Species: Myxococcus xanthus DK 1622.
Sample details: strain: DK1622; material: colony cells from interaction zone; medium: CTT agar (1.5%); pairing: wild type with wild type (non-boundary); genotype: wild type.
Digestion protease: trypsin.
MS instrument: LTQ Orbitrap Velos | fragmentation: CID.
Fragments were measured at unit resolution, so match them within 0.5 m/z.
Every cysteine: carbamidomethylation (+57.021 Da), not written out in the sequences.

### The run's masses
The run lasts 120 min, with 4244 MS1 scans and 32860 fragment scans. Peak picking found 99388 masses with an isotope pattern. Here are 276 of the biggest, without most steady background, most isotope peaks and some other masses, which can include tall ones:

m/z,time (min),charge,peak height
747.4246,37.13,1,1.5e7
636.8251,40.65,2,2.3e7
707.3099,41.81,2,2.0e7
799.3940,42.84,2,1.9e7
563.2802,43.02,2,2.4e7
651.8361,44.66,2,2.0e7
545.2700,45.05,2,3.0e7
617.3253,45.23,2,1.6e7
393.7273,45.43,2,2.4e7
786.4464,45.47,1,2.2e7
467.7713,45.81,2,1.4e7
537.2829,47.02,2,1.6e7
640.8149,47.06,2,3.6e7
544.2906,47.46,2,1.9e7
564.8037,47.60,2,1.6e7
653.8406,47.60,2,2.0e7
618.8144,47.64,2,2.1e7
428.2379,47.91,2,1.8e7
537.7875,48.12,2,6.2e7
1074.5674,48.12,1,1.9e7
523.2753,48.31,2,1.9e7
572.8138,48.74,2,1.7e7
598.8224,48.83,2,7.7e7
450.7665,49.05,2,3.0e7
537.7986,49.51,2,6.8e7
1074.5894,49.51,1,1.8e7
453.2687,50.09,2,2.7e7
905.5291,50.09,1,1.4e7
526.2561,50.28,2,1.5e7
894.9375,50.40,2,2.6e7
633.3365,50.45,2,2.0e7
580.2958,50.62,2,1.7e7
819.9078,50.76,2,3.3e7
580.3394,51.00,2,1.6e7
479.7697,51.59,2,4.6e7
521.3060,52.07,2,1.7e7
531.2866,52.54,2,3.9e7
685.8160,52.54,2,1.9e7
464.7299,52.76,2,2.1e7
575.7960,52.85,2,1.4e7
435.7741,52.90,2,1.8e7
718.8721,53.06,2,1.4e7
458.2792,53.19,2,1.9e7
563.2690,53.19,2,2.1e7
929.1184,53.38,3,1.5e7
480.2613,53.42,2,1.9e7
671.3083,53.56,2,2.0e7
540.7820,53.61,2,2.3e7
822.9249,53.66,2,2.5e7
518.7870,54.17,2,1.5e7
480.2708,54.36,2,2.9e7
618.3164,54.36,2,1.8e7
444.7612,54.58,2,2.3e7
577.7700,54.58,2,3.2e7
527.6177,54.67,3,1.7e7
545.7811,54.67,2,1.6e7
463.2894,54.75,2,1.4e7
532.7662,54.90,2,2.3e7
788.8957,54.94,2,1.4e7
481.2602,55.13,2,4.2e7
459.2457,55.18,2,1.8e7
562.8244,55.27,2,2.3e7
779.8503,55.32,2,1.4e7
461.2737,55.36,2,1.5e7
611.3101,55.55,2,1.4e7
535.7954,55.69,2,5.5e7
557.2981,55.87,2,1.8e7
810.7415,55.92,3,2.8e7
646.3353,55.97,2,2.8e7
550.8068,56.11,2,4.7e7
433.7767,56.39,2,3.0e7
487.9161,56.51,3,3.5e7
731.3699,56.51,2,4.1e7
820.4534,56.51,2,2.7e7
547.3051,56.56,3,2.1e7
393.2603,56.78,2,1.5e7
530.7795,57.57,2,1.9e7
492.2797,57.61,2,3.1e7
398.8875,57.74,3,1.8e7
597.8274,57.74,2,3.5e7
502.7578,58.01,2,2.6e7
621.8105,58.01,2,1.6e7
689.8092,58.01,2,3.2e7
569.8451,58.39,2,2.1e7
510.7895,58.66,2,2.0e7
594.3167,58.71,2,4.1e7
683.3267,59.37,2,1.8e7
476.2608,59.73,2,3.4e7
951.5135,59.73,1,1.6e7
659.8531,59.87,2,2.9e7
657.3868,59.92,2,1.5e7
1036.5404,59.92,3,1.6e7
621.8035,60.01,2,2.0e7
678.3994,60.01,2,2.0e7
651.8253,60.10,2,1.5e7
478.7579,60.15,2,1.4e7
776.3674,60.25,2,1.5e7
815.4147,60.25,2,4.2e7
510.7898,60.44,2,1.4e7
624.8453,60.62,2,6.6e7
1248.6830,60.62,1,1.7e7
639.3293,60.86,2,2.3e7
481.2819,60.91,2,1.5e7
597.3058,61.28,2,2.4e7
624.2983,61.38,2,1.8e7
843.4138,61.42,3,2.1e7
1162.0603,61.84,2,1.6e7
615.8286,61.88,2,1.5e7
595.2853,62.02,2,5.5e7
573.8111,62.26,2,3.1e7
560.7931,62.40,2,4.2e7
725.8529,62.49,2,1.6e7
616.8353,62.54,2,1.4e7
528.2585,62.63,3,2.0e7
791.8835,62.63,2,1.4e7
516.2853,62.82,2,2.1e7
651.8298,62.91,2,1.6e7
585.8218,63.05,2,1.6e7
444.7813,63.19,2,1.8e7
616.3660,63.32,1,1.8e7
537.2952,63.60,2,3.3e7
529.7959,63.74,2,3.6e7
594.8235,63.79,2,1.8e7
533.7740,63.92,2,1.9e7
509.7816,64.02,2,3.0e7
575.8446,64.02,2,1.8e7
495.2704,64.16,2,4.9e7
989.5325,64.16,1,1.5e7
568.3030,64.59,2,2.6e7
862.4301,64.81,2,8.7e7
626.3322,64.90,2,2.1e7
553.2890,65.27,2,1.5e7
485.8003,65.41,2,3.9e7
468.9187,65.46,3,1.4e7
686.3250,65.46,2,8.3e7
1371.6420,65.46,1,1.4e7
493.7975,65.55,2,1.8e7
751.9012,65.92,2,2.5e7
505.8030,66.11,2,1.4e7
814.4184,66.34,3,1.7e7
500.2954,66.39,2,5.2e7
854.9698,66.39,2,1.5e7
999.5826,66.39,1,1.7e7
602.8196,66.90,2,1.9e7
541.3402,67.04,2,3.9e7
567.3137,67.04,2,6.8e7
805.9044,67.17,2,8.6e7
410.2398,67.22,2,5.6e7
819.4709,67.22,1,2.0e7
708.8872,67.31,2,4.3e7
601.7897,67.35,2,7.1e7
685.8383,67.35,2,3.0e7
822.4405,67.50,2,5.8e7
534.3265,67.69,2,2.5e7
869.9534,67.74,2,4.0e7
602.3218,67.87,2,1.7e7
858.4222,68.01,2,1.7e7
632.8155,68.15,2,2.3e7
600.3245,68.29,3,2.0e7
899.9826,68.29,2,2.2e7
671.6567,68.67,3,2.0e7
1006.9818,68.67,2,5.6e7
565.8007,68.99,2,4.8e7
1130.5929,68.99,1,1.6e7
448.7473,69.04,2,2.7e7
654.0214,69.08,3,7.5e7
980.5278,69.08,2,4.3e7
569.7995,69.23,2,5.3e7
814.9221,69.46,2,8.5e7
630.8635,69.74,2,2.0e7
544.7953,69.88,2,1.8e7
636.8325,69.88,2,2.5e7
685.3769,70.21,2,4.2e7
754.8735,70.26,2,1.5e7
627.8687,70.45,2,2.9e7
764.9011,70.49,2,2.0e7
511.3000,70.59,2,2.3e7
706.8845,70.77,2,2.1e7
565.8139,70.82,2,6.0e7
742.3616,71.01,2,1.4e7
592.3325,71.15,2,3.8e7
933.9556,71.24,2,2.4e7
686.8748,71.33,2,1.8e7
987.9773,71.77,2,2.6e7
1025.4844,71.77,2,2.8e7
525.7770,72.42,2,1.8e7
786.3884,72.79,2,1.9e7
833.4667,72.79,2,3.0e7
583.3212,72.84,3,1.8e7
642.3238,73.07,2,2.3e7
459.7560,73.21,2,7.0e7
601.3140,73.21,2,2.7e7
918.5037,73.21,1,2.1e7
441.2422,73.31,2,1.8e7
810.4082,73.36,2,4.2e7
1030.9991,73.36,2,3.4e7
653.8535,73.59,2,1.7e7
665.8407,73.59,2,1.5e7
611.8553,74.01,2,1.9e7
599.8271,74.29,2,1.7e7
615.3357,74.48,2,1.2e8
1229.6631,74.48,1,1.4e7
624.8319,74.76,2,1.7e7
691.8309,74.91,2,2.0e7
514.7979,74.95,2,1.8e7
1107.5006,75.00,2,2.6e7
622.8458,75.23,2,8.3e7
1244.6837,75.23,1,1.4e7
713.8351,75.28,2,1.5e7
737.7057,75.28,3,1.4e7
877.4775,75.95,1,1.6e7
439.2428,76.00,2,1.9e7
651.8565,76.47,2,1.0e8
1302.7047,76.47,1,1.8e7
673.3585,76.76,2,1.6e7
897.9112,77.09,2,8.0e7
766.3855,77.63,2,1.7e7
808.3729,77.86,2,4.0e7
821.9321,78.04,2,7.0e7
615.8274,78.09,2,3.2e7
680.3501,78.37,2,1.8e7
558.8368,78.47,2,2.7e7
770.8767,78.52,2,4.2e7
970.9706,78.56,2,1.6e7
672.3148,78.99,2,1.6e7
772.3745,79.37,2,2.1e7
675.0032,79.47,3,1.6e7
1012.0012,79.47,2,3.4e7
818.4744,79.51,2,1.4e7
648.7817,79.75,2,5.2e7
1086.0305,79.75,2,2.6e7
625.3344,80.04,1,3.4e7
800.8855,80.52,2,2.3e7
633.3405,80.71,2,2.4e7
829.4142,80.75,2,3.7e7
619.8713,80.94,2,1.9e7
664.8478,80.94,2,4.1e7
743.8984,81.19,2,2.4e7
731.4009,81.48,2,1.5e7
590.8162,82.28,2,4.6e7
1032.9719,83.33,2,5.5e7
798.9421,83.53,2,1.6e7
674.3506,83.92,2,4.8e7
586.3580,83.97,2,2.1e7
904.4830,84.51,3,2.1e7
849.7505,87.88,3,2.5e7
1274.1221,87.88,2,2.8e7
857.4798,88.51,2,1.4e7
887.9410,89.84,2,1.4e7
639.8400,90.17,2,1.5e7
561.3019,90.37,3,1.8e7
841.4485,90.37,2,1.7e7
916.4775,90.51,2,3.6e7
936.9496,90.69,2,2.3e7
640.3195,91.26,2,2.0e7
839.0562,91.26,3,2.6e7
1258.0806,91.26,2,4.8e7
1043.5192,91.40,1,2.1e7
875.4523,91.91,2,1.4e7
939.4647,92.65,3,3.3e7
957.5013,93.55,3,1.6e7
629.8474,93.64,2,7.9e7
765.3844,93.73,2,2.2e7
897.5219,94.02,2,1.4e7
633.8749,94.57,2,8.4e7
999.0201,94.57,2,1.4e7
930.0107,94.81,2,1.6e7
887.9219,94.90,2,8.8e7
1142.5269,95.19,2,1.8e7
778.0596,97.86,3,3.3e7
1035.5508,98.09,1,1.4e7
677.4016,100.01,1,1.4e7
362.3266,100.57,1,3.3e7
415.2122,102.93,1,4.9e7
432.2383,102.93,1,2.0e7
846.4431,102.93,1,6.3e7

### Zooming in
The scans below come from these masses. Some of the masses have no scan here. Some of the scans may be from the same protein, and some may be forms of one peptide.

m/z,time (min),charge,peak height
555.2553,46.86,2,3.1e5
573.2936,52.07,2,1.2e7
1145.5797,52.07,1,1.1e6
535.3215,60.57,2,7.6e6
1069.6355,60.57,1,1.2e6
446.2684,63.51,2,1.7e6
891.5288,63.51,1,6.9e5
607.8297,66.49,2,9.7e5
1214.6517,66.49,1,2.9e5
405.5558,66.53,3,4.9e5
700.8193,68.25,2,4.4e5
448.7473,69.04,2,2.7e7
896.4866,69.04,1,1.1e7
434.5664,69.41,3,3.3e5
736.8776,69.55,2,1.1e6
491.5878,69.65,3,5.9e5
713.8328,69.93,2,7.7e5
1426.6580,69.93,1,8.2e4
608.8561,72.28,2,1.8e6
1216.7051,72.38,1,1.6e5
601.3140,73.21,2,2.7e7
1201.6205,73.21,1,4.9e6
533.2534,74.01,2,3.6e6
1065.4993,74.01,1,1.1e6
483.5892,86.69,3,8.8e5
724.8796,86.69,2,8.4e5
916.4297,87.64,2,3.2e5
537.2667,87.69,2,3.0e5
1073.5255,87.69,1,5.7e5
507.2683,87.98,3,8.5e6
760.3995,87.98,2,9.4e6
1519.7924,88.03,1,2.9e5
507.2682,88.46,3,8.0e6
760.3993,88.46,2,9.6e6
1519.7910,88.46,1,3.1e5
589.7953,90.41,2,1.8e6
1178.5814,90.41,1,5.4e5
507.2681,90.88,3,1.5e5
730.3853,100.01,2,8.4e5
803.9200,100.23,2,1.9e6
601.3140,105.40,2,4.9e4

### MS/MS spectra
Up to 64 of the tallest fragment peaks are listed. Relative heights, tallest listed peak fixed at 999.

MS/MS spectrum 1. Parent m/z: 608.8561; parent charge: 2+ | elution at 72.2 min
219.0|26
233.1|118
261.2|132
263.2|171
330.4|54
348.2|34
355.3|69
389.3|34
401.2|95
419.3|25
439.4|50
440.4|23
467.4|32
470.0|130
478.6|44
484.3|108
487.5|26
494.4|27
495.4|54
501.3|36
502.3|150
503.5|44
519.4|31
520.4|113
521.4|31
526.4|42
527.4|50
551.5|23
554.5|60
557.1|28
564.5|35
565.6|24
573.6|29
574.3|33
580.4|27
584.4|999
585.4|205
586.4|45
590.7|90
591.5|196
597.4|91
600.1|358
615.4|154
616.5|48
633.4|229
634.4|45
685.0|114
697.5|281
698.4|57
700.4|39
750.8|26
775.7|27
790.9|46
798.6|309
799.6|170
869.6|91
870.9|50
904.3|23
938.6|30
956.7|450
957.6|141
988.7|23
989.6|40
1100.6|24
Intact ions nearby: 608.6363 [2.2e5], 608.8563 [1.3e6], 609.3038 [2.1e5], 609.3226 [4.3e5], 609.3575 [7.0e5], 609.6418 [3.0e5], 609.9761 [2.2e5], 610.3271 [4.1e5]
Sequences that fit: {"FLSATLPLQAR": "confident, 99%"}
From: Transporter (MXAN_6976, Q1CWY2)
Interpreted peaks: 584.4 -> y5, 697.5 -> y6, 798.6 -> y7, 869.6 -> y8, 956.7 -> y9, 261.2 -> b2, 348.2 -> b3, 419.3 -> b4, 520.4 -> b5, 633.4 -> b6, 938.6 -> y9-H2O, 470.0 -> y9-H2O^2+, 330.4 -> b3-H2O, 401.2 -> b4-H2O, 502.3 -> b5-H2O, 615.4 -> b6-H2O, 600.1 -> prec-H2O^2+, 503.5 -> b5-H2O isotope, 521.4 -> b5 isotope, 585.4 -> y5 isotope, 616.5 -> b6-H2O isotope, 634.4 -> b6 isotope, 698.4 -> y6 isotope, 799.6 -> y7 isotope, 957.6 -> y9 isotope

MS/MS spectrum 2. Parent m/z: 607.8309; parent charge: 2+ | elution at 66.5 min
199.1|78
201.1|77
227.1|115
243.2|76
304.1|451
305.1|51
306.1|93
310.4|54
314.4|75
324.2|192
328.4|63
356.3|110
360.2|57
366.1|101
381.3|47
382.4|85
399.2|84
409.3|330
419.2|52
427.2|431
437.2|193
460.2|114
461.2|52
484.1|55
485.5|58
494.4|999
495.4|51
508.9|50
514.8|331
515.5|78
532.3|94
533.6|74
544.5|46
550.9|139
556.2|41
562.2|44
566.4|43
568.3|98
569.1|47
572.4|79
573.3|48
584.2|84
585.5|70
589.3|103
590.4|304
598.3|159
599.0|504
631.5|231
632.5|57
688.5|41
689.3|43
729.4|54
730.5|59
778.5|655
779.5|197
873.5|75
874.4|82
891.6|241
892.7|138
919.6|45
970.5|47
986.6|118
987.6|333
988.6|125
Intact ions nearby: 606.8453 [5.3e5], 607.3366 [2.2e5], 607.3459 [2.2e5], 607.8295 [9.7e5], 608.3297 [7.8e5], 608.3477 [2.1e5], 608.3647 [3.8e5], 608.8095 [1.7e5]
Sequences that fit: {"ADHLFSALGGVK": "confident, 99%"}
From: Transporter (MXAN_6976, Q1CWY2)
Interpreted peaks: 360.2 -> y4, 544.5 -> y6, 631.5 -> y7, 778.5 -> y8, 891.6 -> y9, 514.8 -> y10^2+, 572.4 -> y11^2+, 324.2 -> b3, 437.2 -> b4, 584.2 -> b5, 873.5 -> y9-H2O, 874.4 -> y9-NH3, 306.1 -> b3-H2O, 419.2 -> b4-H2O, 566.4 -> b5-H2O, 409.3 -> a4, 599.0 -> prec-H2O^2+, 632.5 -> y7 isotope, 779.5 -> y8 isotope, 892.7 -> y9 isotope

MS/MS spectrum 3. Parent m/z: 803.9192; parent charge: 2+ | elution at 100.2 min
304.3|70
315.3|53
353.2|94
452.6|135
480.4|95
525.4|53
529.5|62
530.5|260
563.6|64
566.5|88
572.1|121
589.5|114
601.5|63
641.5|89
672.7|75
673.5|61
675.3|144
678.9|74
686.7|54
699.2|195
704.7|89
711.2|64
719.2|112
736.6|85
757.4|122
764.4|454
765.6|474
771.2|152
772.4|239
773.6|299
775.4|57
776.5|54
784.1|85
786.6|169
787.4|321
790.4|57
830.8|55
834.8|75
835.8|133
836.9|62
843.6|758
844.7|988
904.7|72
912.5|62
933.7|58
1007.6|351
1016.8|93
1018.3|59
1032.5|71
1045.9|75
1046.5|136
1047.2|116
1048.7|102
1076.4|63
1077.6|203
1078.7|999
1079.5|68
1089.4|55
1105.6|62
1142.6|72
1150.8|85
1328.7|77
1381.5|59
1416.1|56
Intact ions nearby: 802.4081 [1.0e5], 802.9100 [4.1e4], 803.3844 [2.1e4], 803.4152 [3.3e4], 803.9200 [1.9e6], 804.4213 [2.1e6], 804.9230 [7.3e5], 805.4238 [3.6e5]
Sequences that fit: {"MDLAVAYAPLPWLF": "confident, 99%"}
From: Transporter (MXAN_6976, Q1CWY2)
Interpreted peaks: 675.3 -> y5, 772.4 -> y6, 843.6 -> y7, 1077.6 -> y9, 530.5 -> b5, 601.5 -> b6, 764.4 -> b7, 1142.6 -> b11, 1328.7 -> b12

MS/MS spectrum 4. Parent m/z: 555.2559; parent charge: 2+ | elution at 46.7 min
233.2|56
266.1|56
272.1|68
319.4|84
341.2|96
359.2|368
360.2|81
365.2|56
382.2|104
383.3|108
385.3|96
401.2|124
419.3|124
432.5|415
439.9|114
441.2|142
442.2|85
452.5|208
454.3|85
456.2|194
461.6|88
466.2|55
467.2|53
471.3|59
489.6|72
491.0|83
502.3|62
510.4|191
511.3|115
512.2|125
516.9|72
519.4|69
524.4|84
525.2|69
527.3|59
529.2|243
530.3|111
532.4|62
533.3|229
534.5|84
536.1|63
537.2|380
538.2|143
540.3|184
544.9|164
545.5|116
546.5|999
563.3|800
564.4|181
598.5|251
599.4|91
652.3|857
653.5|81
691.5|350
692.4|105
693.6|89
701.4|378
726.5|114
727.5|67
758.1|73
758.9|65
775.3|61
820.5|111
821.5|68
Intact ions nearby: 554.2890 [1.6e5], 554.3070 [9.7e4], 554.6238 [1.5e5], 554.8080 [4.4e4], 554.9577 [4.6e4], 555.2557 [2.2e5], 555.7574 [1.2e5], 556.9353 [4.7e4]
Sequences that fit: {"MGTEQPFSGR": "confident, 99%"}
From: Transporter (MXAN_6976, Q1CWY2)
Interpreted peaks: 319.4 -> y3, 466.2 -> y4, 563.3 -> y5, 691.5 -> y6, 820.5 -> y7, 461.6 -> y8^2+, 419.3 -> b4, 272.1 -> b3-H2O, 401.2 -> b4-H2O, 519.4 -> a5, 546.5 -> prec-H2O^2+, 564.4 -> y5 isotope, 692.4 -> y6 isotope, 821.5 -> y7 isotope

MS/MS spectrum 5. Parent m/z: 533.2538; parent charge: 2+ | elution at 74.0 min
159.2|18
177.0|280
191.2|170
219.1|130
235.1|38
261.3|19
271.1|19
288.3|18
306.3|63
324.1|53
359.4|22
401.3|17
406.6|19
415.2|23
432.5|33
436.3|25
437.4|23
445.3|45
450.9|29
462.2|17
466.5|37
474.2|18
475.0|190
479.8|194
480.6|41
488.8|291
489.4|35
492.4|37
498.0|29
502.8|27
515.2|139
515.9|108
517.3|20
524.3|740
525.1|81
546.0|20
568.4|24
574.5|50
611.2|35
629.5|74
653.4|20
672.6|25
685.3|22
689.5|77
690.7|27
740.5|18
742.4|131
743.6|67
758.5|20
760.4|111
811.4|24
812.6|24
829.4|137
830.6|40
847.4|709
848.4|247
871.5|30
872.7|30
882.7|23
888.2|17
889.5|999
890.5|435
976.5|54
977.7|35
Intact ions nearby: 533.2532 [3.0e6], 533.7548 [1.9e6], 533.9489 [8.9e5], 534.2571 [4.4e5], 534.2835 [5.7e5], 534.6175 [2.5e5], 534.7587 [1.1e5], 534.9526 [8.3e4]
Sequences that fit: {"AFSADHLFSA": "confident, 99%"}
From: Transporter (MXAN_6976, Q1CWY2)
Interpreted peaks: 177.0 -> y2, 324.1 -> y3, 574.5 -> y5, 689.5 -> y6, 760.4 -> y7, 847.4 -> y8, 219.1 -> b2, 492.4 -> b5, 629.5 -> b6, 742.4 -> b7, 889.5 -> b8, 829.4 -> y8-H2O, 611.2 -> b6-H2O, 871.5 -> b8-H2O, 191.2 -> a2, 488.8 -> b9^2+ or y9-H2O^2+, 524.3 -> prec-H2O^2+, 743.6 -> b7 isotope, 830.6 -> y8-H2O isotope, 848.4 -> y8 isotope, 890.5 -> b8 isotope

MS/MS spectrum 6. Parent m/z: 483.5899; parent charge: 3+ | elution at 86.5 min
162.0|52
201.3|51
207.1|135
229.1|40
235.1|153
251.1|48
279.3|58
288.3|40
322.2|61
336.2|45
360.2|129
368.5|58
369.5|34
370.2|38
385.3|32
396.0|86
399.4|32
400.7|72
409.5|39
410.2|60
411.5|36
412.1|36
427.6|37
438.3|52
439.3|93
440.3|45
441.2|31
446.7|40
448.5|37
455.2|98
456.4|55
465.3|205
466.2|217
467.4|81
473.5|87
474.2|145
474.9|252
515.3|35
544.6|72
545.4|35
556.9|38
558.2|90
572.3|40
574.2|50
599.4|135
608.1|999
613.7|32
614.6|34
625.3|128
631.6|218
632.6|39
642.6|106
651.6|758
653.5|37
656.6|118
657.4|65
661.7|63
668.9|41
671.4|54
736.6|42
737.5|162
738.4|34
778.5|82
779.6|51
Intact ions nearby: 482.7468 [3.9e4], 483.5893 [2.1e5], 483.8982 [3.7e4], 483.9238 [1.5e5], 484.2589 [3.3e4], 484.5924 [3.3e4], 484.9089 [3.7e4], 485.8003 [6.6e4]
Compared with scan 2, this peptide measures about 234.10 Da heavier. The peaks in common include scan 2's y4, y6, y7 and y8. Shifted by that mass: scan 2's b3 to 558.2 (b5 here), b4 to 671.4 (b6 here).
Sequences that fit: {"FSADHLFSALGGVK": "confident, 99%"}
From: Transporter (MXAN_6976, Q1CWY2)
Interpreted peaks: 360.2 -> y4, 473.5 -> y5, 544.6 -> y6, 631.6 -> y7, 778.5 -> y8, 608.1 -> y12^2+, 651.6 -> y13^2+, 235.1 -> b2, 558.2 -> b5, 671.4 -> b6, 207.1 -> a2, 632.6 -> y7 isotope, 779.6 -> y8 isotope

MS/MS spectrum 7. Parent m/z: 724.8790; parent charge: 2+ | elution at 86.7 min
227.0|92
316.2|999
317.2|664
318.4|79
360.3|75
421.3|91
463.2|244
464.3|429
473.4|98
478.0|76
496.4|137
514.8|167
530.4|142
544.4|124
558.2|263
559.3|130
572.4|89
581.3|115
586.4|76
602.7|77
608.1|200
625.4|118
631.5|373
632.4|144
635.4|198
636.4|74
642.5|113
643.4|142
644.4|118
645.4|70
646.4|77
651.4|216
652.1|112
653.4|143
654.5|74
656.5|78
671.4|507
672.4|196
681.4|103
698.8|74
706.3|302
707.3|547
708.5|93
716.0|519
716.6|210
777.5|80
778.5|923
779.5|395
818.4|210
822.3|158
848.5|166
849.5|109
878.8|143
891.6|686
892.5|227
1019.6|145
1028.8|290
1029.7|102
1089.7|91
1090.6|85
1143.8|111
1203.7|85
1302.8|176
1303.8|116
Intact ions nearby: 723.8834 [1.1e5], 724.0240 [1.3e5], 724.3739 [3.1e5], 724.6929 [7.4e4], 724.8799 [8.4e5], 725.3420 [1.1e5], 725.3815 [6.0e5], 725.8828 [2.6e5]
Same neutral mass as scan 6, in a different charge state and at about the same time. Recurring here: scan 6's b6, y4, y5, y6, y7, y8, y12^2+ and y13^2+.
Sequences that fit: {"FSADHLFSALGGVK": "confident, 99%"}
From: Transporter (MXAN_6976, Q1CWY2)
Interpreted peaks: 360.3 -> y4, 473.4 -> y5, 544.4 -> y6, 631.5 -> y7, 316.2 -> y7^2+, 778.5 -> y8, 891.6 -> y9, 1028.8 -> y10, 514.8 -> y10^2+, 1143.8 -> y11, 572.4 -> y11^2+, 608.1 -> y12^2+, 651.4 -> y13^2+, 421.3 -> b4, 558.2 -> b5, 671.4 -> b6, 818.4 -> b7, 1089.7 -> b10, 1203.7 -> b12, 1302.8 -> b13, 653.4 -> b6-H2O, 530.4 -> a5, 643.4 -> a6, 716.0 -> prec-H2O^2+, 559.3 -> b5 isotope, 632.4 -> y7 isotope, 654.5 -> b6-H2O isotope, 672.4 -> b6 isotope, 779.5 -> y8 isotope, 892.5 -> y9 isotope, 1029.7 -> y10 isotope, 1303.8 -> b13 isotope

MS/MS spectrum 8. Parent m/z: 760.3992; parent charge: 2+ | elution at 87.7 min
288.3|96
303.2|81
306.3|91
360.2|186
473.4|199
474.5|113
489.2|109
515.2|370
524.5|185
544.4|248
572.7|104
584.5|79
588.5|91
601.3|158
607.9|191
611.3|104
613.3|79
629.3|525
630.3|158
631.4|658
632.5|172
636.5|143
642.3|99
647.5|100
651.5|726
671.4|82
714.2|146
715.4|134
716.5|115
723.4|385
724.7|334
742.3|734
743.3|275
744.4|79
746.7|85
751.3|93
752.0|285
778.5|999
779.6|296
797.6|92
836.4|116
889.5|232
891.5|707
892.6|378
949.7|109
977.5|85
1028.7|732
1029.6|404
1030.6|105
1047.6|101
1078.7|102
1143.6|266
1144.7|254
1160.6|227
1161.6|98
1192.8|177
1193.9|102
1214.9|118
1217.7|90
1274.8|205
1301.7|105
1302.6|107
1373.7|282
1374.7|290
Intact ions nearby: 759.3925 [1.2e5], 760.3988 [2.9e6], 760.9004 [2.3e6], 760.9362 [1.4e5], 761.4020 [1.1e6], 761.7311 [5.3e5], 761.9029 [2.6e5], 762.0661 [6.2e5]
Compared with scan 6, this peptide measures about 71.04 Da heavier. Shared peaks include scan 6's y4, y5, y6, y7, y8, y12^2+ and y13^2+. Shifted by that mass: scan 6's b5 to 629.3 (b6 here), b6 to 742.3 (b7 here).
Sequences that fit: {"AFSADHLFSALGGVK": "confident, 99%"}
From: Transporter (MXAN_6976, Q1CWY2)
Interpreted peaks: 303.2 -> y3, 360.2 -> y4, 473.4 -> y5, 544.4 -> y6, 631.4 -> y7, 778.5 -> y8, 891.5 -> y9, 1028.7 -> y10, 1143.6 -> y11, 607.9 -> y12^2+, 1301.7 -> y13, 651.5 -> y13^2+, 629.3 -> b6, 742.3 -> b7, 889.5 -> b8, 1047.6 -> b10, 1160.6 -> b11, 1217.7 -> b12, 1373.7 -> b14, 613.3 -> y7-H2O, 611.3 -> b6-H2O, 601.3 -> a6, 515.2 -> y10^2+ or b10-H2O^2+, 751.3 -> prec-H2O^2+, 630.3 -> b6 isotope, 632.5 -> y7 isotope, 743.3 -> b7 isotope, 779.6 -> y8 isotope, 892.6 -> y9 isotope, 1029.6 -> y10 isotope, 1161.6 -> b11 isotope, 1302.6 -> y13 isotope, 1374.7 -> b14 isotope

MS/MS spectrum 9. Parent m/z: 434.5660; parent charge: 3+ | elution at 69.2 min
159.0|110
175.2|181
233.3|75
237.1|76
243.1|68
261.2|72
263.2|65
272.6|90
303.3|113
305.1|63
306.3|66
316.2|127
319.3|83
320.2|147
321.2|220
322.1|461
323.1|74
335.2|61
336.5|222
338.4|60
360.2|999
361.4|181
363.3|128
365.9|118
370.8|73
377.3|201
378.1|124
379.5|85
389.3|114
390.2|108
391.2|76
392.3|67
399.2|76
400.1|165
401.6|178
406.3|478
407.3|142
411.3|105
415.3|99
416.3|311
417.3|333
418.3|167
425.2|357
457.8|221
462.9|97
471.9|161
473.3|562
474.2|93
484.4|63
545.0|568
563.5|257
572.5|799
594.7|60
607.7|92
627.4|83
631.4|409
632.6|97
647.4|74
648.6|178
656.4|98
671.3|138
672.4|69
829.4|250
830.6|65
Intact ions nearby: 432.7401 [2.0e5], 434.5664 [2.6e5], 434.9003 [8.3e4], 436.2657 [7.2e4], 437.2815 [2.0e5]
Against scan 2, this peptide measures about 87.03 Da heavier. Recurring here: that scan's y4, y7 and y11^2+. Moved by the same mass: that scan's b3 to 411.3 (b4 here), b5 to 671.3 (b6 here).
Sequences that fit: {"SADHLFSALGGVK": "confident, 99%"}
From: Transporter (MXAN_6976, Q1CWY2)
Interpreted peaks: 303.3 -> y3, 360.2 -> y4, 473.3 -> y5, 237.1 -> y5^2+, 272.6 -> y6^2+, 631.4 -> y7, 316.2 -> y7^2+, 572.5 -> y11^2+, 159.0 -> b2, 411.3 -> b4, 671.3 -> b6, 336.5 -> b6^2+, 829.4 -> b8, 415.3 -> b8^2+, 471.9 -> b9^2+, 370.8 -> b7-H2O^2+, 462.9 -> b9-H2O^2+, 361.4 -> y4 isotope, 474.2 -> y5 isotope, 672.4 -> b6 isotope, 830.6 -> b8 isotope

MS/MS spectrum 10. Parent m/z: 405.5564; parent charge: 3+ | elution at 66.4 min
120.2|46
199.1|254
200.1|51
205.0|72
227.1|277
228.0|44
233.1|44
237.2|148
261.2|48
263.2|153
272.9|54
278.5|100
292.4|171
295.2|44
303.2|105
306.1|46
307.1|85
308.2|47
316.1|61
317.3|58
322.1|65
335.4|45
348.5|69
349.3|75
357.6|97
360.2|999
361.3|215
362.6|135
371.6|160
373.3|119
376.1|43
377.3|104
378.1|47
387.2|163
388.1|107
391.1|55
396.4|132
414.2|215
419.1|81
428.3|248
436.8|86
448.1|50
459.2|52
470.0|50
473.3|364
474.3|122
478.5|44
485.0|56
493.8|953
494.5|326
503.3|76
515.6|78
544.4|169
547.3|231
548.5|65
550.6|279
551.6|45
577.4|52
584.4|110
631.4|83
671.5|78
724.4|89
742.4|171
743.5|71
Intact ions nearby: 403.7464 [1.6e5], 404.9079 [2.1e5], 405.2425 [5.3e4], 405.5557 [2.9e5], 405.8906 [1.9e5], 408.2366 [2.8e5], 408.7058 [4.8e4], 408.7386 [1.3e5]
The same neutral mass as scan 2, at another charge and at about the same time. The peaks in common include scan 2's b5, y4, y6 and y7.
Sequences that fit: {"ADHLFSALGGVK": "confident, 99%"}
From: Transporter (MXAN_6976, Q1CWY2)
Interpreted peaks: 303.2 -> y3, 360.2 -> y4, 473.3 -> y5, 237.2 -> y5^2+, 544.4 -> y6, 631.4 -> y7, 316.1 -> y7^2+, 584.4 -> b5, 742.4 -> b7, 371.6 -> b7^2+, 428.3 -> b8^2+, 306.1 -> b3-H2O, 724.4 -> b7-H2O, 419.1 -> b4-H2O or b8-H2O^2+, 120.2 -> F immonium, 361.3 -> y4 isotope, 474.3 -> y5 isotope, 743.5 -> b7 isotope

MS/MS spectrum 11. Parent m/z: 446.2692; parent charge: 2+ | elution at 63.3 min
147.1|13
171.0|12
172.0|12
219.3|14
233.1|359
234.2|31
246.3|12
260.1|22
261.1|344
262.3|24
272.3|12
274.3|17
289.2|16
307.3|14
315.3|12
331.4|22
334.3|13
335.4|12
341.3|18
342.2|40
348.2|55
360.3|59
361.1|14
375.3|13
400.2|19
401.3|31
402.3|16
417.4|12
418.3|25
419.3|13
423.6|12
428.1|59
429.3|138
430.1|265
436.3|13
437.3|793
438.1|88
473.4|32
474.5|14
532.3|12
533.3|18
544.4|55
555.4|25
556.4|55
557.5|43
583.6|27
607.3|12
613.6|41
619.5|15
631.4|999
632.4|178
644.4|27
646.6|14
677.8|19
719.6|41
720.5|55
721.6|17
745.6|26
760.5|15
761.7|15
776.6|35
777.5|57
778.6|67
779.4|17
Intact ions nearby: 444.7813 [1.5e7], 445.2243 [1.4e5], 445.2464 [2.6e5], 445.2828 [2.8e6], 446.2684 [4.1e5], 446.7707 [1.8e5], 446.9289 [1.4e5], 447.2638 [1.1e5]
Against scan 2, the neutral mass is about 323.12 Da lighter. Recurring here: that scan's y4, y6 and y7. Moved by the same mass: that scan's b5 to 261.1 (b2 here).
Sequences that fit: {"LFSALGGVK": "confident, 99%"}
From: Transporter (MXAN_6976, Q1CWY2)
Interpreted peaks: 360.3 -> y4, 473.4 -> y5, 544.4 -> y6, 631.4 -> y7, 261.1 -> b2, 348.2 -> b3, 342.2 -> y4-H2O, 401.3 -> b4-H2O, 233.1 -> a2, 437.3 -> prec-H2O^2+, 361.1 -> y4 isotope, 632.4 -> y7 isotope

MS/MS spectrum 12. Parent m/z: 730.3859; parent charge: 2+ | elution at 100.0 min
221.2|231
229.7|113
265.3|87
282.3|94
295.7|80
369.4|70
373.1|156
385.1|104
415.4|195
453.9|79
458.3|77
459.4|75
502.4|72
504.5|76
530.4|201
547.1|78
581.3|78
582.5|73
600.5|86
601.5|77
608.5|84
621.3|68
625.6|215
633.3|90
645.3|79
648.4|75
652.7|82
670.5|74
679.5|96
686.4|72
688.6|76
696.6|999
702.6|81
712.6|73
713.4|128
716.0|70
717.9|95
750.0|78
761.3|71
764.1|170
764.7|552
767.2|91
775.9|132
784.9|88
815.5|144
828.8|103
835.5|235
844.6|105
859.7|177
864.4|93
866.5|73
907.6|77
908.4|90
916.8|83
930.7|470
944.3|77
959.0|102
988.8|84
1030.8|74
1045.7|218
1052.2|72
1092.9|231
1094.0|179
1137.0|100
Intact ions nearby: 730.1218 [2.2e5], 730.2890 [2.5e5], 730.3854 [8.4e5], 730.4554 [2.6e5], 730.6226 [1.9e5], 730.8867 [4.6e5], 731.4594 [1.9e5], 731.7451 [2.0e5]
Relative to scan 3, this peptide measures about 147.07 Da lighter. The peaks in common include that scan's b5, b6 and b7. Shifted by that mass: that scan's y6 to 625.6 (y5 here), y7 to 696.6 (y6 here), y9 to 930.7 (y8 here).
Sequences that fit: {"MDLAVAYAPLPWL": "leaning, 75%"}
From: Transporter (MXAN_6976, Q1CWY2), if the peptide is right
Interpreted peaks: 415.4 -> y3, 625.6 -> y5, 696.6 -> y6, 859.7 -> y7, 930.7 -> y8, 530.4 -> b5, 601.5 -> b6, 764.7 -> b7, 835.5 -> b8, 1045.7 -> b10, 608.5 -> y5-NH3, 502.4 -> a5

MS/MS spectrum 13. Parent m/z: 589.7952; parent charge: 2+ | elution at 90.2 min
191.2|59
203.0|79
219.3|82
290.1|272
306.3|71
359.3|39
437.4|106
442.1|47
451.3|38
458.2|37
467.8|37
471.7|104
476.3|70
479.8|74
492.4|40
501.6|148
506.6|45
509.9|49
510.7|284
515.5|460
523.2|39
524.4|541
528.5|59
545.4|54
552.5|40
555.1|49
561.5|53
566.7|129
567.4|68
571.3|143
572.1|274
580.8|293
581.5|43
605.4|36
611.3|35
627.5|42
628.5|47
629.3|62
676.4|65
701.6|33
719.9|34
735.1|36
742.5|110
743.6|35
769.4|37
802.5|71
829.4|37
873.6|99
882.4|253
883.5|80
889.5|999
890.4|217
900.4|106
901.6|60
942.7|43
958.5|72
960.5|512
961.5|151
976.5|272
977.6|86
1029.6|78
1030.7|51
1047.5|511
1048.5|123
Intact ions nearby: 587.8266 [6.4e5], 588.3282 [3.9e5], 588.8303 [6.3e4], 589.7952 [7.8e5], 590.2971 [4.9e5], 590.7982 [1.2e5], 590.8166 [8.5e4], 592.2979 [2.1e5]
Compared with scan 5, this peptide measures about 113.08 Da heavier. Recurring here: scan 5's b2, b5, b6, b7 and b8. Moved by the same mass: that scan's y2 to 290.1 (y3 here), y3 to 437.4 (y4 here), y6 to 802.5 (y7 here), y7 to 873.6 (y8 here), y8 to 960.5 (y9 here).
Sequences that fit: {"AFSADHLFSAL": "confident, 99%"}
From: Transporter (MXAN_6976, Q1CWY2)
Interpreted peaks: 203.0 -> y2, 290.1 -> y3, 437.4 -> y4, 802.5 -> y7, 873.6 -> y8, 960.5 -> y9, 219.3 -> b2, 306.3 -> b3, 492.4 -> b5, 629.3 -> b6, 742.5 -> b7, 889.5 -> b8, 976.5 -> b9, 1047.5 -> b10, 524.4 -> b10^2+, 359.3 -> b4-H2O, 611.3 -> b6-H2O, 958.5 -> b9-H2O, 1029.6 -> b10-H2O, 515.5 -> b10-H2O^2+, 191.2 -> a2, 580.8 -> prec-H2O^2+, 743.6 -> b7 isotope, 890.4 -> b8 isotope, 961.5 -> y9 isotope, 977.6 -> b9 isotope, 1030.7 -> b10-H2O isotope, 1048.5 -> b10 isotope

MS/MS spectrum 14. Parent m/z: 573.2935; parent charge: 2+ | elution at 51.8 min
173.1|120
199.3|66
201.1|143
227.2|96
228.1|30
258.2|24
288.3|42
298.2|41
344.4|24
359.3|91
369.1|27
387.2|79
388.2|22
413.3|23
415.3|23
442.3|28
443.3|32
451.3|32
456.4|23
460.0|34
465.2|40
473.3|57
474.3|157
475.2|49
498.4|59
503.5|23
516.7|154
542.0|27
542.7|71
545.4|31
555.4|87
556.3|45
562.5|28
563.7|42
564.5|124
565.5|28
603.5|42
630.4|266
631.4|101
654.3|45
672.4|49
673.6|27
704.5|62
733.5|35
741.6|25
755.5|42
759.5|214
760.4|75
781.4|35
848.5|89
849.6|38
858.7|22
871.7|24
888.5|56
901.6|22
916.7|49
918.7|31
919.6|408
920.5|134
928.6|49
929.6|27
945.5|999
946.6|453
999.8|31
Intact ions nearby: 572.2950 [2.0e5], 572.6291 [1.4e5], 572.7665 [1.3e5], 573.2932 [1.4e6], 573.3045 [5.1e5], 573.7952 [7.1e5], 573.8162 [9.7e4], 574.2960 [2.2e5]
Sequences that fit: {"TVGEEGVDALR": "confident, 99%"}
From: Transporter (MXAN_6976, Q1CWY2)
Interpreted peaks: 288.3 -> y2, 359.3 -> y3, 474.3 -> y4, 630.4 -> y6, 759.5 -> y7, 888.5 -> y8, 945.5 -> y9, 473.3 -> y9^2+, 201.1 -> b2, 258.2 -> b3, 387.2 -> b4, 672.4 -> b7, 369.1 -> b4-H2O, 654.3 -> b7-H2O, 173.1 -> a2, 564.5 -> prec-H2O^2+, 388.2 -> b4 isotope, 475.2 -> y4 isotope, 631.4 -> y6 isotope, 673.6 -> b7 isotope, 760.4 -> y7 isotope, 946.6 -> y9 isotope

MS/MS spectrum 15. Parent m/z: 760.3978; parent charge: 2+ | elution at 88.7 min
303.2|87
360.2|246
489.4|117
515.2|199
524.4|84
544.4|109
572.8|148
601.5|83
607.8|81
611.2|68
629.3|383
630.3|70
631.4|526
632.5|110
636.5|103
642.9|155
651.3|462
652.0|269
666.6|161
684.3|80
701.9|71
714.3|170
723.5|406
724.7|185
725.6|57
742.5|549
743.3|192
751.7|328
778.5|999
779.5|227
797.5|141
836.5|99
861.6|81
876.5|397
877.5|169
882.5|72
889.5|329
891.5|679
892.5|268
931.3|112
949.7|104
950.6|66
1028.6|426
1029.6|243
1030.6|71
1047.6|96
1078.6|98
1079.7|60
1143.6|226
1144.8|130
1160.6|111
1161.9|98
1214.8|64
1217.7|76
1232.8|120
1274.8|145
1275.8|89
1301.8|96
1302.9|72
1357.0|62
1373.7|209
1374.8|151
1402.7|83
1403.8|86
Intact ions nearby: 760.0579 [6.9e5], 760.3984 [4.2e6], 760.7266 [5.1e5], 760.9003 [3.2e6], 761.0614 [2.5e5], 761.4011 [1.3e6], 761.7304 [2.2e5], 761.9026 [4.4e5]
The same precursor as scan 8. Recurring here: scan 8's y7, y8, y9, y10, y11, y12^2+, y13 and y13^2+.
Sequences that fit: {"AFSADHLFSALGGVK": "confident, 99%"}
From: Transporter (MXAN_6976, Q1CWY2)
Interpreted peaks: 303.2 -> y3, 360.2 -> y4, 544.4 -> y6, 631.4 -> y7, 778.5 -> y8, 891.5 -> y9, 1028.6 -> y10, 1143.6 -> y11, 572.8 -> y11^2+, 1214.8 -> y12, 607.8 -> y12^2+, 1301.8 -> y13, 651.3 -> y13^2+, 629.3 -> b6, 742.5 -> b7, 889.5 -> b8, 1047.6 -> b10, 524.4 -> b10^2+, 1160.6 -> b11, 1217.7 -> b12, 1274.8 -> b13, 1373.7 -> b14, 611.2 -> b6-H2O, 714.3 -> a7, 751.7 -> prec-H2O^2+, 630.3 -> b6 isotope, 632.5 -> y7 isotope, 743.3 -> b7 isotope, 779.5 -> y8 isotope, 892.5 -> y9 isotope, 1029.6 -> y10 isotope, 1144.8 -> y11 isotope, 1275.8 -> b13 isotope, 1302.9 -> y13 isotope, 1374.8 -> b14 isotope

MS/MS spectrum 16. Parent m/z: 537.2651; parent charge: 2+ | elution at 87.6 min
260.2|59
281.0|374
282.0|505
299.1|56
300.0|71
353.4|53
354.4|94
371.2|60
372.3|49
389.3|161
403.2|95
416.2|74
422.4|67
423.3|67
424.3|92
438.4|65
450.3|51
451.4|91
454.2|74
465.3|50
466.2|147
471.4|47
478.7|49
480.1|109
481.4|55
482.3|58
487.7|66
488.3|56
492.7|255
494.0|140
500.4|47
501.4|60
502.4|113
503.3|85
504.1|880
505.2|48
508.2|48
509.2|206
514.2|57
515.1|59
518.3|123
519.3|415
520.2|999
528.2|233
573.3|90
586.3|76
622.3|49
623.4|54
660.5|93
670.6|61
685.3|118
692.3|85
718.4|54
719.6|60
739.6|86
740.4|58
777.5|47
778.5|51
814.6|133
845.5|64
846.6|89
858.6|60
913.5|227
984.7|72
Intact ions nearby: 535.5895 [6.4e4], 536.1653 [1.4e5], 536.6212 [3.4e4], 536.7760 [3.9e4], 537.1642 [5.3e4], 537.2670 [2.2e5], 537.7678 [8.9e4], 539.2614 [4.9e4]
Sequences that fit: {"GWGIGDVEVAA": "fairly confident, 90%"}
From: Transporter (MXAN_6976, Q1CWY2)
Interpreted peaks: 260.2 -> y3, 389.3 -> y4, 488.3 -> y5, 660.5 -> y7, 471.4 -> b5, 586.3 -> b6, 685.3 -> b7, 814.6 -> b8, 913.5 -> b9, 984.7 -> b10, 371.2 -> y4-H2O, 528.2 -> prec-H2O^2+

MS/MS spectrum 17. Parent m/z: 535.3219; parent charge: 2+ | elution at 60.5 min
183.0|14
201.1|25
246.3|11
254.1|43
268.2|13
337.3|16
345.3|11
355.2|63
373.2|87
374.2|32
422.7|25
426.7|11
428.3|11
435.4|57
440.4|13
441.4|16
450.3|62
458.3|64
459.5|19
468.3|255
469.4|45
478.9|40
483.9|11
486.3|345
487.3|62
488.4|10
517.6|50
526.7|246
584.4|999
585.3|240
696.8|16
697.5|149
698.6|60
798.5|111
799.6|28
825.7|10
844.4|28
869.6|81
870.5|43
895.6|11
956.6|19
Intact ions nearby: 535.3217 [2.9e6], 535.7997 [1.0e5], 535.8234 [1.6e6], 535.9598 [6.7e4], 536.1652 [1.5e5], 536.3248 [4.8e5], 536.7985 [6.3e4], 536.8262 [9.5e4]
Compared with scan 1, this peptide measures about 147.07 Da lighter. The peaks in common include scan 1's y5, y6, y7 and y8. Moved by the same mass: scan 1's b3 to 201.1 (b2 here), b5 to 373.2 (b4 here), b6 to 486.3 (b5 here).
Sequences that fit: {"LSATLPLQAR": "confident, 99%"}
From: Transporter (MXAN_6976, Q1CWY2)
Interpreted peaks: 374.2 -> y3, 487.3 -> y4, 584.4 -> y5, 697.5 -> y6, 798.5 -> y7, 869.6 -> y8, 435.4 -> y8^2+, 478.9 -> y9^2+, 201.1 -> b2, 373.2 -> b4, 486.3 -> b5, 895.6 -> b9, 254.1 -> b3-H2O, 355.2 -> b4-H2O, 468.3 -> b5-H2O, 458.3 -> a5, 469.4 -> b5-H2O isotope, 488.4 -> y4 isotope, 585.3 -> y5 isotope, 698.6 -> y6 isotope, 799.6 -> y7 isotope, 870.5 -> y8 isotope

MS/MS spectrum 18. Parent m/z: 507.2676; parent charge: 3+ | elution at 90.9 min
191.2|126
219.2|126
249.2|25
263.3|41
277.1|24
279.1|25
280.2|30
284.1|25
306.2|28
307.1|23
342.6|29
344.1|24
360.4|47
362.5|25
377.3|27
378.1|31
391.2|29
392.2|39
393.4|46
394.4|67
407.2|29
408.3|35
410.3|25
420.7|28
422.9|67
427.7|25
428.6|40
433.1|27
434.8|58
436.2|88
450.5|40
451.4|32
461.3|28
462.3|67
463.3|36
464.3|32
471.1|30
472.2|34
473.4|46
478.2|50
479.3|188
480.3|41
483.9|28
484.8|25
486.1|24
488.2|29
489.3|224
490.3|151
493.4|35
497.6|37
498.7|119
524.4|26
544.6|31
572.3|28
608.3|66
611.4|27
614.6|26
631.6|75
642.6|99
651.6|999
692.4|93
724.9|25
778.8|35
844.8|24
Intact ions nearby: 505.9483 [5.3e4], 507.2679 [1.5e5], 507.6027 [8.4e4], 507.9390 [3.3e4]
Same neutral mass as scan 15, in a different charge state, but 2 min later. The peaks in common include scan 15's y4, y6, y7 and y13^2+.
Sequences that fit: {"AFSADHLFSALGGVK": "confident, 99%"}
From: Transporter (MXAN_6976, Q1CWY2)
Interpreted peaks: 360.4 -> y4, 473.4 -> y5, 544.6 -> y6, 631.6 -> y7, 651.6 -> y13^2+, 219.2 -> b2, 306.2 -> b3, 377.3 -> b4, 642.6 -> y13-H2O^2+, 436.2 -> b8-H2O^2+, 191.2 -> a2

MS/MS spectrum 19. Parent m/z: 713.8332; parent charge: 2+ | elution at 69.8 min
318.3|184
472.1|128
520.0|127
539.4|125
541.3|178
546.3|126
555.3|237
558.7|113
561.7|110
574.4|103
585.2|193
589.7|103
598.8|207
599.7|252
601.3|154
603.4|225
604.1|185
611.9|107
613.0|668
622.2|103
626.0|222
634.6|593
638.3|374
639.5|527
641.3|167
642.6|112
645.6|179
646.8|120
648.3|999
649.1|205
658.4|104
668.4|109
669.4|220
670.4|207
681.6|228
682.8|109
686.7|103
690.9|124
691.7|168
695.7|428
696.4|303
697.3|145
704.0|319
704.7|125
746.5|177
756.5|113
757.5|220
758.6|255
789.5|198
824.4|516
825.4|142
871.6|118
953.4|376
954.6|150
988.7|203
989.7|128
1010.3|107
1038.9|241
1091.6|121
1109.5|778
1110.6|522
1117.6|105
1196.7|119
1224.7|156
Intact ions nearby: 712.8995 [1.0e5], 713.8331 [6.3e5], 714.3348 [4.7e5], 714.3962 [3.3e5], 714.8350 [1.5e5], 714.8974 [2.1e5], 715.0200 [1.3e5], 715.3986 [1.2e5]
Sequences that fit: {"GWGHTVGEEGVDAL": "confident, 99%"}
From: Transporter (MXAN_6976, Q1CWY2)
Interpreted peaks: 318.3 -> y3, 603.4 -> y6, 789.5 -> y8, 539.4 -> b5, 638.3 -> b6, 824.4 -> b8, 953.4 -> b9, 1109.5 -> b11, 613.0 -> b12^2+, 648.3 -> b13^2+, 825.4 -> b8 isotope, 954.6 -> b9 isotope, 1110.6 -> b11 isotope

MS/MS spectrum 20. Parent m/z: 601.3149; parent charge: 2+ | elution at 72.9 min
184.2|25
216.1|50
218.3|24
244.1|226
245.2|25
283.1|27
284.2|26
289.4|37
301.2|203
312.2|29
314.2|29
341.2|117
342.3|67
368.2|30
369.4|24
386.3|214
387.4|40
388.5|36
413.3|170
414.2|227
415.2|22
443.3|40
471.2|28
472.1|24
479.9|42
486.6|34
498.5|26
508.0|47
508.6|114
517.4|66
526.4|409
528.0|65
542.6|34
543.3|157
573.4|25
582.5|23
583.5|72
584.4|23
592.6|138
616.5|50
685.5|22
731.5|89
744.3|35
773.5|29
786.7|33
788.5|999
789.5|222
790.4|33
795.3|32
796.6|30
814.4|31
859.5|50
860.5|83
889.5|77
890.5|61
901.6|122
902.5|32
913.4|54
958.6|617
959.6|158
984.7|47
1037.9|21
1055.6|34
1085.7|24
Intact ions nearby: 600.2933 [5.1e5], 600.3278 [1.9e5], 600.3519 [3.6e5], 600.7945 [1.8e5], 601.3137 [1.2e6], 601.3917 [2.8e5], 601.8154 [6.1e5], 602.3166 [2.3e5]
Compared with scan 16, this peptide measures about 128.10 Da heavier. Recurring here: scan 16's b5, b7, b8, b9 and b10. Moved by the same mass: scan 16's y4 to 517.4 (y5 here), y5 to 616.5 (y6 here), y7 to 788.5 (y8 here).
Sequences that fit: {"GWGIGDVEVAAK": "confident, 99%"}
From: Transporter (MXAN_6976, Q1CWY2)
Interpreted peaks: 218.3 -> y2, 517.4 -> y5, 616.5 -> y6, 731.5 -> y7, 788.5 -> y8, 901.6 -> y9, 958.6 -> y10, 244.1 -> b2, 301.2 -> b3, 414.2 -> b4, 471.2 -> b5, 685.5 -> b7, 814.4 -> b8, 913.4 -> b9, 984.7 -> b10, 1055.6 -> b11, 283.1 -> b3-H2O, 216.1 -> a2, 386.3 -> a4, 443.3 -> a5, 592.6 -> prec-H2O^2+, 415.2 -> b4 isotope, 789.5 -> y8 isotope, 902.5 -> y9 isotope, 959.6 -> y10 isotope

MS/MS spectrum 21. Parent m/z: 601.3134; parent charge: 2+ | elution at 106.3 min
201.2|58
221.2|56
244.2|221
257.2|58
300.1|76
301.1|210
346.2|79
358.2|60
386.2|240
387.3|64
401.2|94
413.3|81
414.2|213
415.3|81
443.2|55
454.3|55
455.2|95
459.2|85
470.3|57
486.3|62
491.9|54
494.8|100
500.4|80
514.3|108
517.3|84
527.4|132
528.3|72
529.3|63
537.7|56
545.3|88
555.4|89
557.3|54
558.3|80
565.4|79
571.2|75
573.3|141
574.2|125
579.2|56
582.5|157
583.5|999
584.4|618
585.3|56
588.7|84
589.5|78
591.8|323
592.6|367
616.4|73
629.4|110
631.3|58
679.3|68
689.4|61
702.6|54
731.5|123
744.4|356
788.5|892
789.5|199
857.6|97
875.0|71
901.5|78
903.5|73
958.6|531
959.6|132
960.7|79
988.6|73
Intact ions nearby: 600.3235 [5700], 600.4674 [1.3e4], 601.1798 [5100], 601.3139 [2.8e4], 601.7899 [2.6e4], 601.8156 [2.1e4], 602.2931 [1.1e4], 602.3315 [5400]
The same precursor as scan 20, but 33 min later. Shared peaks include that scan's b3, b4, y5, y6, y7, y8, y9 and y10.
Sequences that fit: {"GWGIGDVEVAAK": "confident, 99%"}
From: Transporter (MXAN_6976, Q1CWY2)
Interpreted peaks: 517.3 -> y5, 616.4 -> y6, 731.5 -> y7, 788.5 -> y8, 901.5 -> y9, 958.6 -> y10, 244.2 -> b2, 301.1 -> b3, 414.2 -> b4, 201.2 -> y2-NH3, 500.4 -> y5-NH3, 454.3 -> b5-NH3, 443.2 -> a5, 558.3 -> a6, 592.6 -> prec-H2O^2+, 415.3 -> b4 isotope, 789.5 -> y8 isotope, 959.6 -> y10 isotope

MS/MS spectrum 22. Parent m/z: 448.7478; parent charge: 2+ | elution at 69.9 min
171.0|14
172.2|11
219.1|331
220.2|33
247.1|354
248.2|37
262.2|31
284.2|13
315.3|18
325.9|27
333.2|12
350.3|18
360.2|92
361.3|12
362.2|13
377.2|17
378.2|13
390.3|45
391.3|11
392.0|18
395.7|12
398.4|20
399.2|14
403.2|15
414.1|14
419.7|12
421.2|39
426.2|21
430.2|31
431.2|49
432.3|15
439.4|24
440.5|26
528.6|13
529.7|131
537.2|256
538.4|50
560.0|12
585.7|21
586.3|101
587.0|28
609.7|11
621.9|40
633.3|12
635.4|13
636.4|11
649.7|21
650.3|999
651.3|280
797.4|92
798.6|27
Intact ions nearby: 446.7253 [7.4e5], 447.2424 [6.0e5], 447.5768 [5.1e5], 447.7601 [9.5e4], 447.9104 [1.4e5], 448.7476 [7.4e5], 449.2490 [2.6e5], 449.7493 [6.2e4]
Sequences that fit: {"VFLFQDK": "confident, 99%"}
From: Transporter (MXAN_6976, Q1CWY2)
Interpreted peaks: 262.2 -> y2, 537.2 -> y4, 650.3 -> y5, 797.4 -> y6, 247.1 -> b2, 360.2 -> b3, 219.1 -> a2, 361.3 -> b3 isotope, 538.4 -> y4 isotope, 651.3 -> y5 isotope

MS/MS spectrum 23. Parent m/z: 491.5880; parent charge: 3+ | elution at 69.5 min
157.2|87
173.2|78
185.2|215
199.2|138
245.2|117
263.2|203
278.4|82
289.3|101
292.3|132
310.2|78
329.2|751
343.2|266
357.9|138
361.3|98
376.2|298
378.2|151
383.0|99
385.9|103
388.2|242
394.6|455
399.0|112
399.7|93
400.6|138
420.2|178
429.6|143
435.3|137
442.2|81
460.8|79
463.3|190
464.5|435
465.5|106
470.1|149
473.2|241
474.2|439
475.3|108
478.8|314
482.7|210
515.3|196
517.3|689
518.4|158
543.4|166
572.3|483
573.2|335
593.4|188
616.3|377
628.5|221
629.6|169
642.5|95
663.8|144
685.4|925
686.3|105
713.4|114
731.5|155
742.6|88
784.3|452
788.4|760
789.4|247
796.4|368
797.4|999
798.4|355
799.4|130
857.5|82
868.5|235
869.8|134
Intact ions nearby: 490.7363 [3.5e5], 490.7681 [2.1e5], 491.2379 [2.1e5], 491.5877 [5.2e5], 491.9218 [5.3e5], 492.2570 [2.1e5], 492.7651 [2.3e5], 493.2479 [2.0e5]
Compared with scan 20, this peptide measures about 271.13 Da heavier. Recurring here: scan 20's y5, y6, y7 and y8. Shifted by that mass: that scan's b2 to 515.3 (b4 here), b3 to 572.3 (b5 here), b4 to 685.4 (b6 here).
Sequences that fit: {"DRGWGIGDVEVAAK": "confident, 99%"}
From: Transporter (MXAN_6976, Q1CWY2)
Interpreted peaks: 388.2 -> y4, 517.3 -> y5, 616.3 -> y6, 731.5 -> y7, 788.4 -> y8, 394.6 -> y8^2+, 329.2 -> b3, 515.3 -> b4, 572.3 -> b5, 685.4 -> b6, 343.2 -> b6^2+, 857.5 -> b8, 478.8 -> b9^2+, 543.4 -> b10^2+, 628.5 -> b12^2+, 663.8 -> b13^2+, 420.2 -> b8-H2O^2+, 518.4 -> y5 isotope, 686.3 -> b6 isotope, 789.4 -> y8 isotope

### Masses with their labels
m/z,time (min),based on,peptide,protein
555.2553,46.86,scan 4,MGTEQPFSGR,Transporter (Q1CWY2)
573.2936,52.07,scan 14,TVGEEGVDALR,Transporter (Q1CWY2)
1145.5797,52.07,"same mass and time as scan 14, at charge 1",TVGEEGVDALR,Transporter (Q1CWY2)
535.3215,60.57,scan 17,LSATLPLQAR,Transporter (Q1CWY2)
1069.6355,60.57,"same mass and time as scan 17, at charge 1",LSATLPLQAR,Transporter (Q1CWY2)
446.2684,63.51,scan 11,LFSALGGVK,Transporter (Q1CWY2)
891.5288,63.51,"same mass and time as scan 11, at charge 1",LFSALGGVK,Transporter (Q1CWY2)
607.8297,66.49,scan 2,ADHLFSALGGVK,Transporter (Q1CWY2)
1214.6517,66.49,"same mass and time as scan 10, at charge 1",ADHLFSALGGVK,Transporter (Q1CWY2)
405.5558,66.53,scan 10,ADHLFSALGGVK,Transporter (Q1CWY2)
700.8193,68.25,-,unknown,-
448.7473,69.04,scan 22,VFLFQDK,Transporter (Q1CWY2)
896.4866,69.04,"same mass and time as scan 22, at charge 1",VFLFQDK,Transporter (Q1CWY2)
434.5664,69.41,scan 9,SADHLFSALGGVK,Transporter (Q1CWY2)
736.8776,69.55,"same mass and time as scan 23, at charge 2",DRGWGIGDVEVAAK,Transporter (Q1CWY2)
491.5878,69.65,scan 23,DRGWGIGDVEVAAK,Transporter (Q1CWY2)
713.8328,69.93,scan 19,GWGHTVGEEGVDAL,Transporter (Q1CWY2)
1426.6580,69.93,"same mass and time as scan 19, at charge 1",GWGHTVGEEGVDAL,Transporter (Q1CWY2)
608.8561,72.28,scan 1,FLSATLPLQAR,Transporter (Q1CWY2)
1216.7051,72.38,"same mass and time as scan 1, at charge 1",FLSATLPLQAR,Transporter (Q1CWY2)
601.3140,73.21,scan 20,GWGIGDVEVAAK,Transporter (Q1CWY2)
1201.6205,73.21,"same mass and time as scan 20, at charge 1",GWGIGDVEVAAK,Transporter (Q1CWY2)
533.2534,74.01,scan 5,AFSADHLFSA,Transporter (Q1CWY2)
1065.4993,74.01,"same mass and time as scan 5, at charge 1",AFSADHLFSA,Transporter (Q1CWY2)
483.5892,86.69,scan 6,FSADHLFSALGGVK,Transporter (Q1CWY2)
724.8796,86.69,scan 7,FSADHLFSALGGVK,Transporter (Q1CWY2)
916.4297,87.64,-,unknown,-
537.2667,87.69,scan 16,GWGIGDVEVAA,Transporter (Q1CWY2)
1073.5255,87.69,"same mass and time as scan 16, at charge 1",GWGIGDVEVAA,Transporter (Q1CWY2)
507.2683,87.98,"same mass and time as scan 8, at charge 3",AFSADHLFSALGGVK,Transporter (Q1CWY2)
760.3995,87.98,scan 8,AFSADHLFSALGGVK,Transporter (Q1CWY2)
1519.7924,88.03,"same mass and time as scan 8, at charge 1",AFSADHLFSALGGVK,Transporter (Q1CWY2)
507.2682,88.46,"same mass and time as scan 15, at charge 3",AFSADHLFSALGGVK,Transporter (Q1CWY2)
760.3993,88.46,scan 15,AFSADHLFSALGGVK,Transporter (Q1CWY2)
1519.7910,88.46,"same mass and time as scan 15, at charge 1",AFSADHLFSALGGVK,Transporter (Q1CWY2)
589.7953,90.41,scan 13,AFSADHLFSAL,Transporter (Q1CWY2)
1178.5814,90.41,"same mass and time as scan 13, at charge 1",AFSADHLFSAL,Transporter (Q1CWY2)
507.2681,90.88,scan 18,AFSADHLFSALGGVK,Transporter (Q1CWY2)
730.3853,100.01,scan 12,MDLAVAYAPLPWL (uncertain),"Transporter (Q1CWY2), if the peptide is right"
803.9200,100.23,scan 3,MDLAVAYAPLPWLF,Transporter (Q1CWY2)
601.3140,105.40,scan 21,GWGIGDVEVAAK,Transporter (Q1CWY2)

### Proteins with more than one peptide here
- Scans 1, 2, 3, 4, 5, 6, 7, 8, 9, 10, 11, 13, 14, 15, 16, 17, 18, 19, 20, 21, 22 and 23: 17 peptides of Transporter (MXAN_6976, Q1CWY2). These scans cover residues 3-12, 21-35, 41-64 and 74-109 of its 271 residues. Scan 12 may belong here too.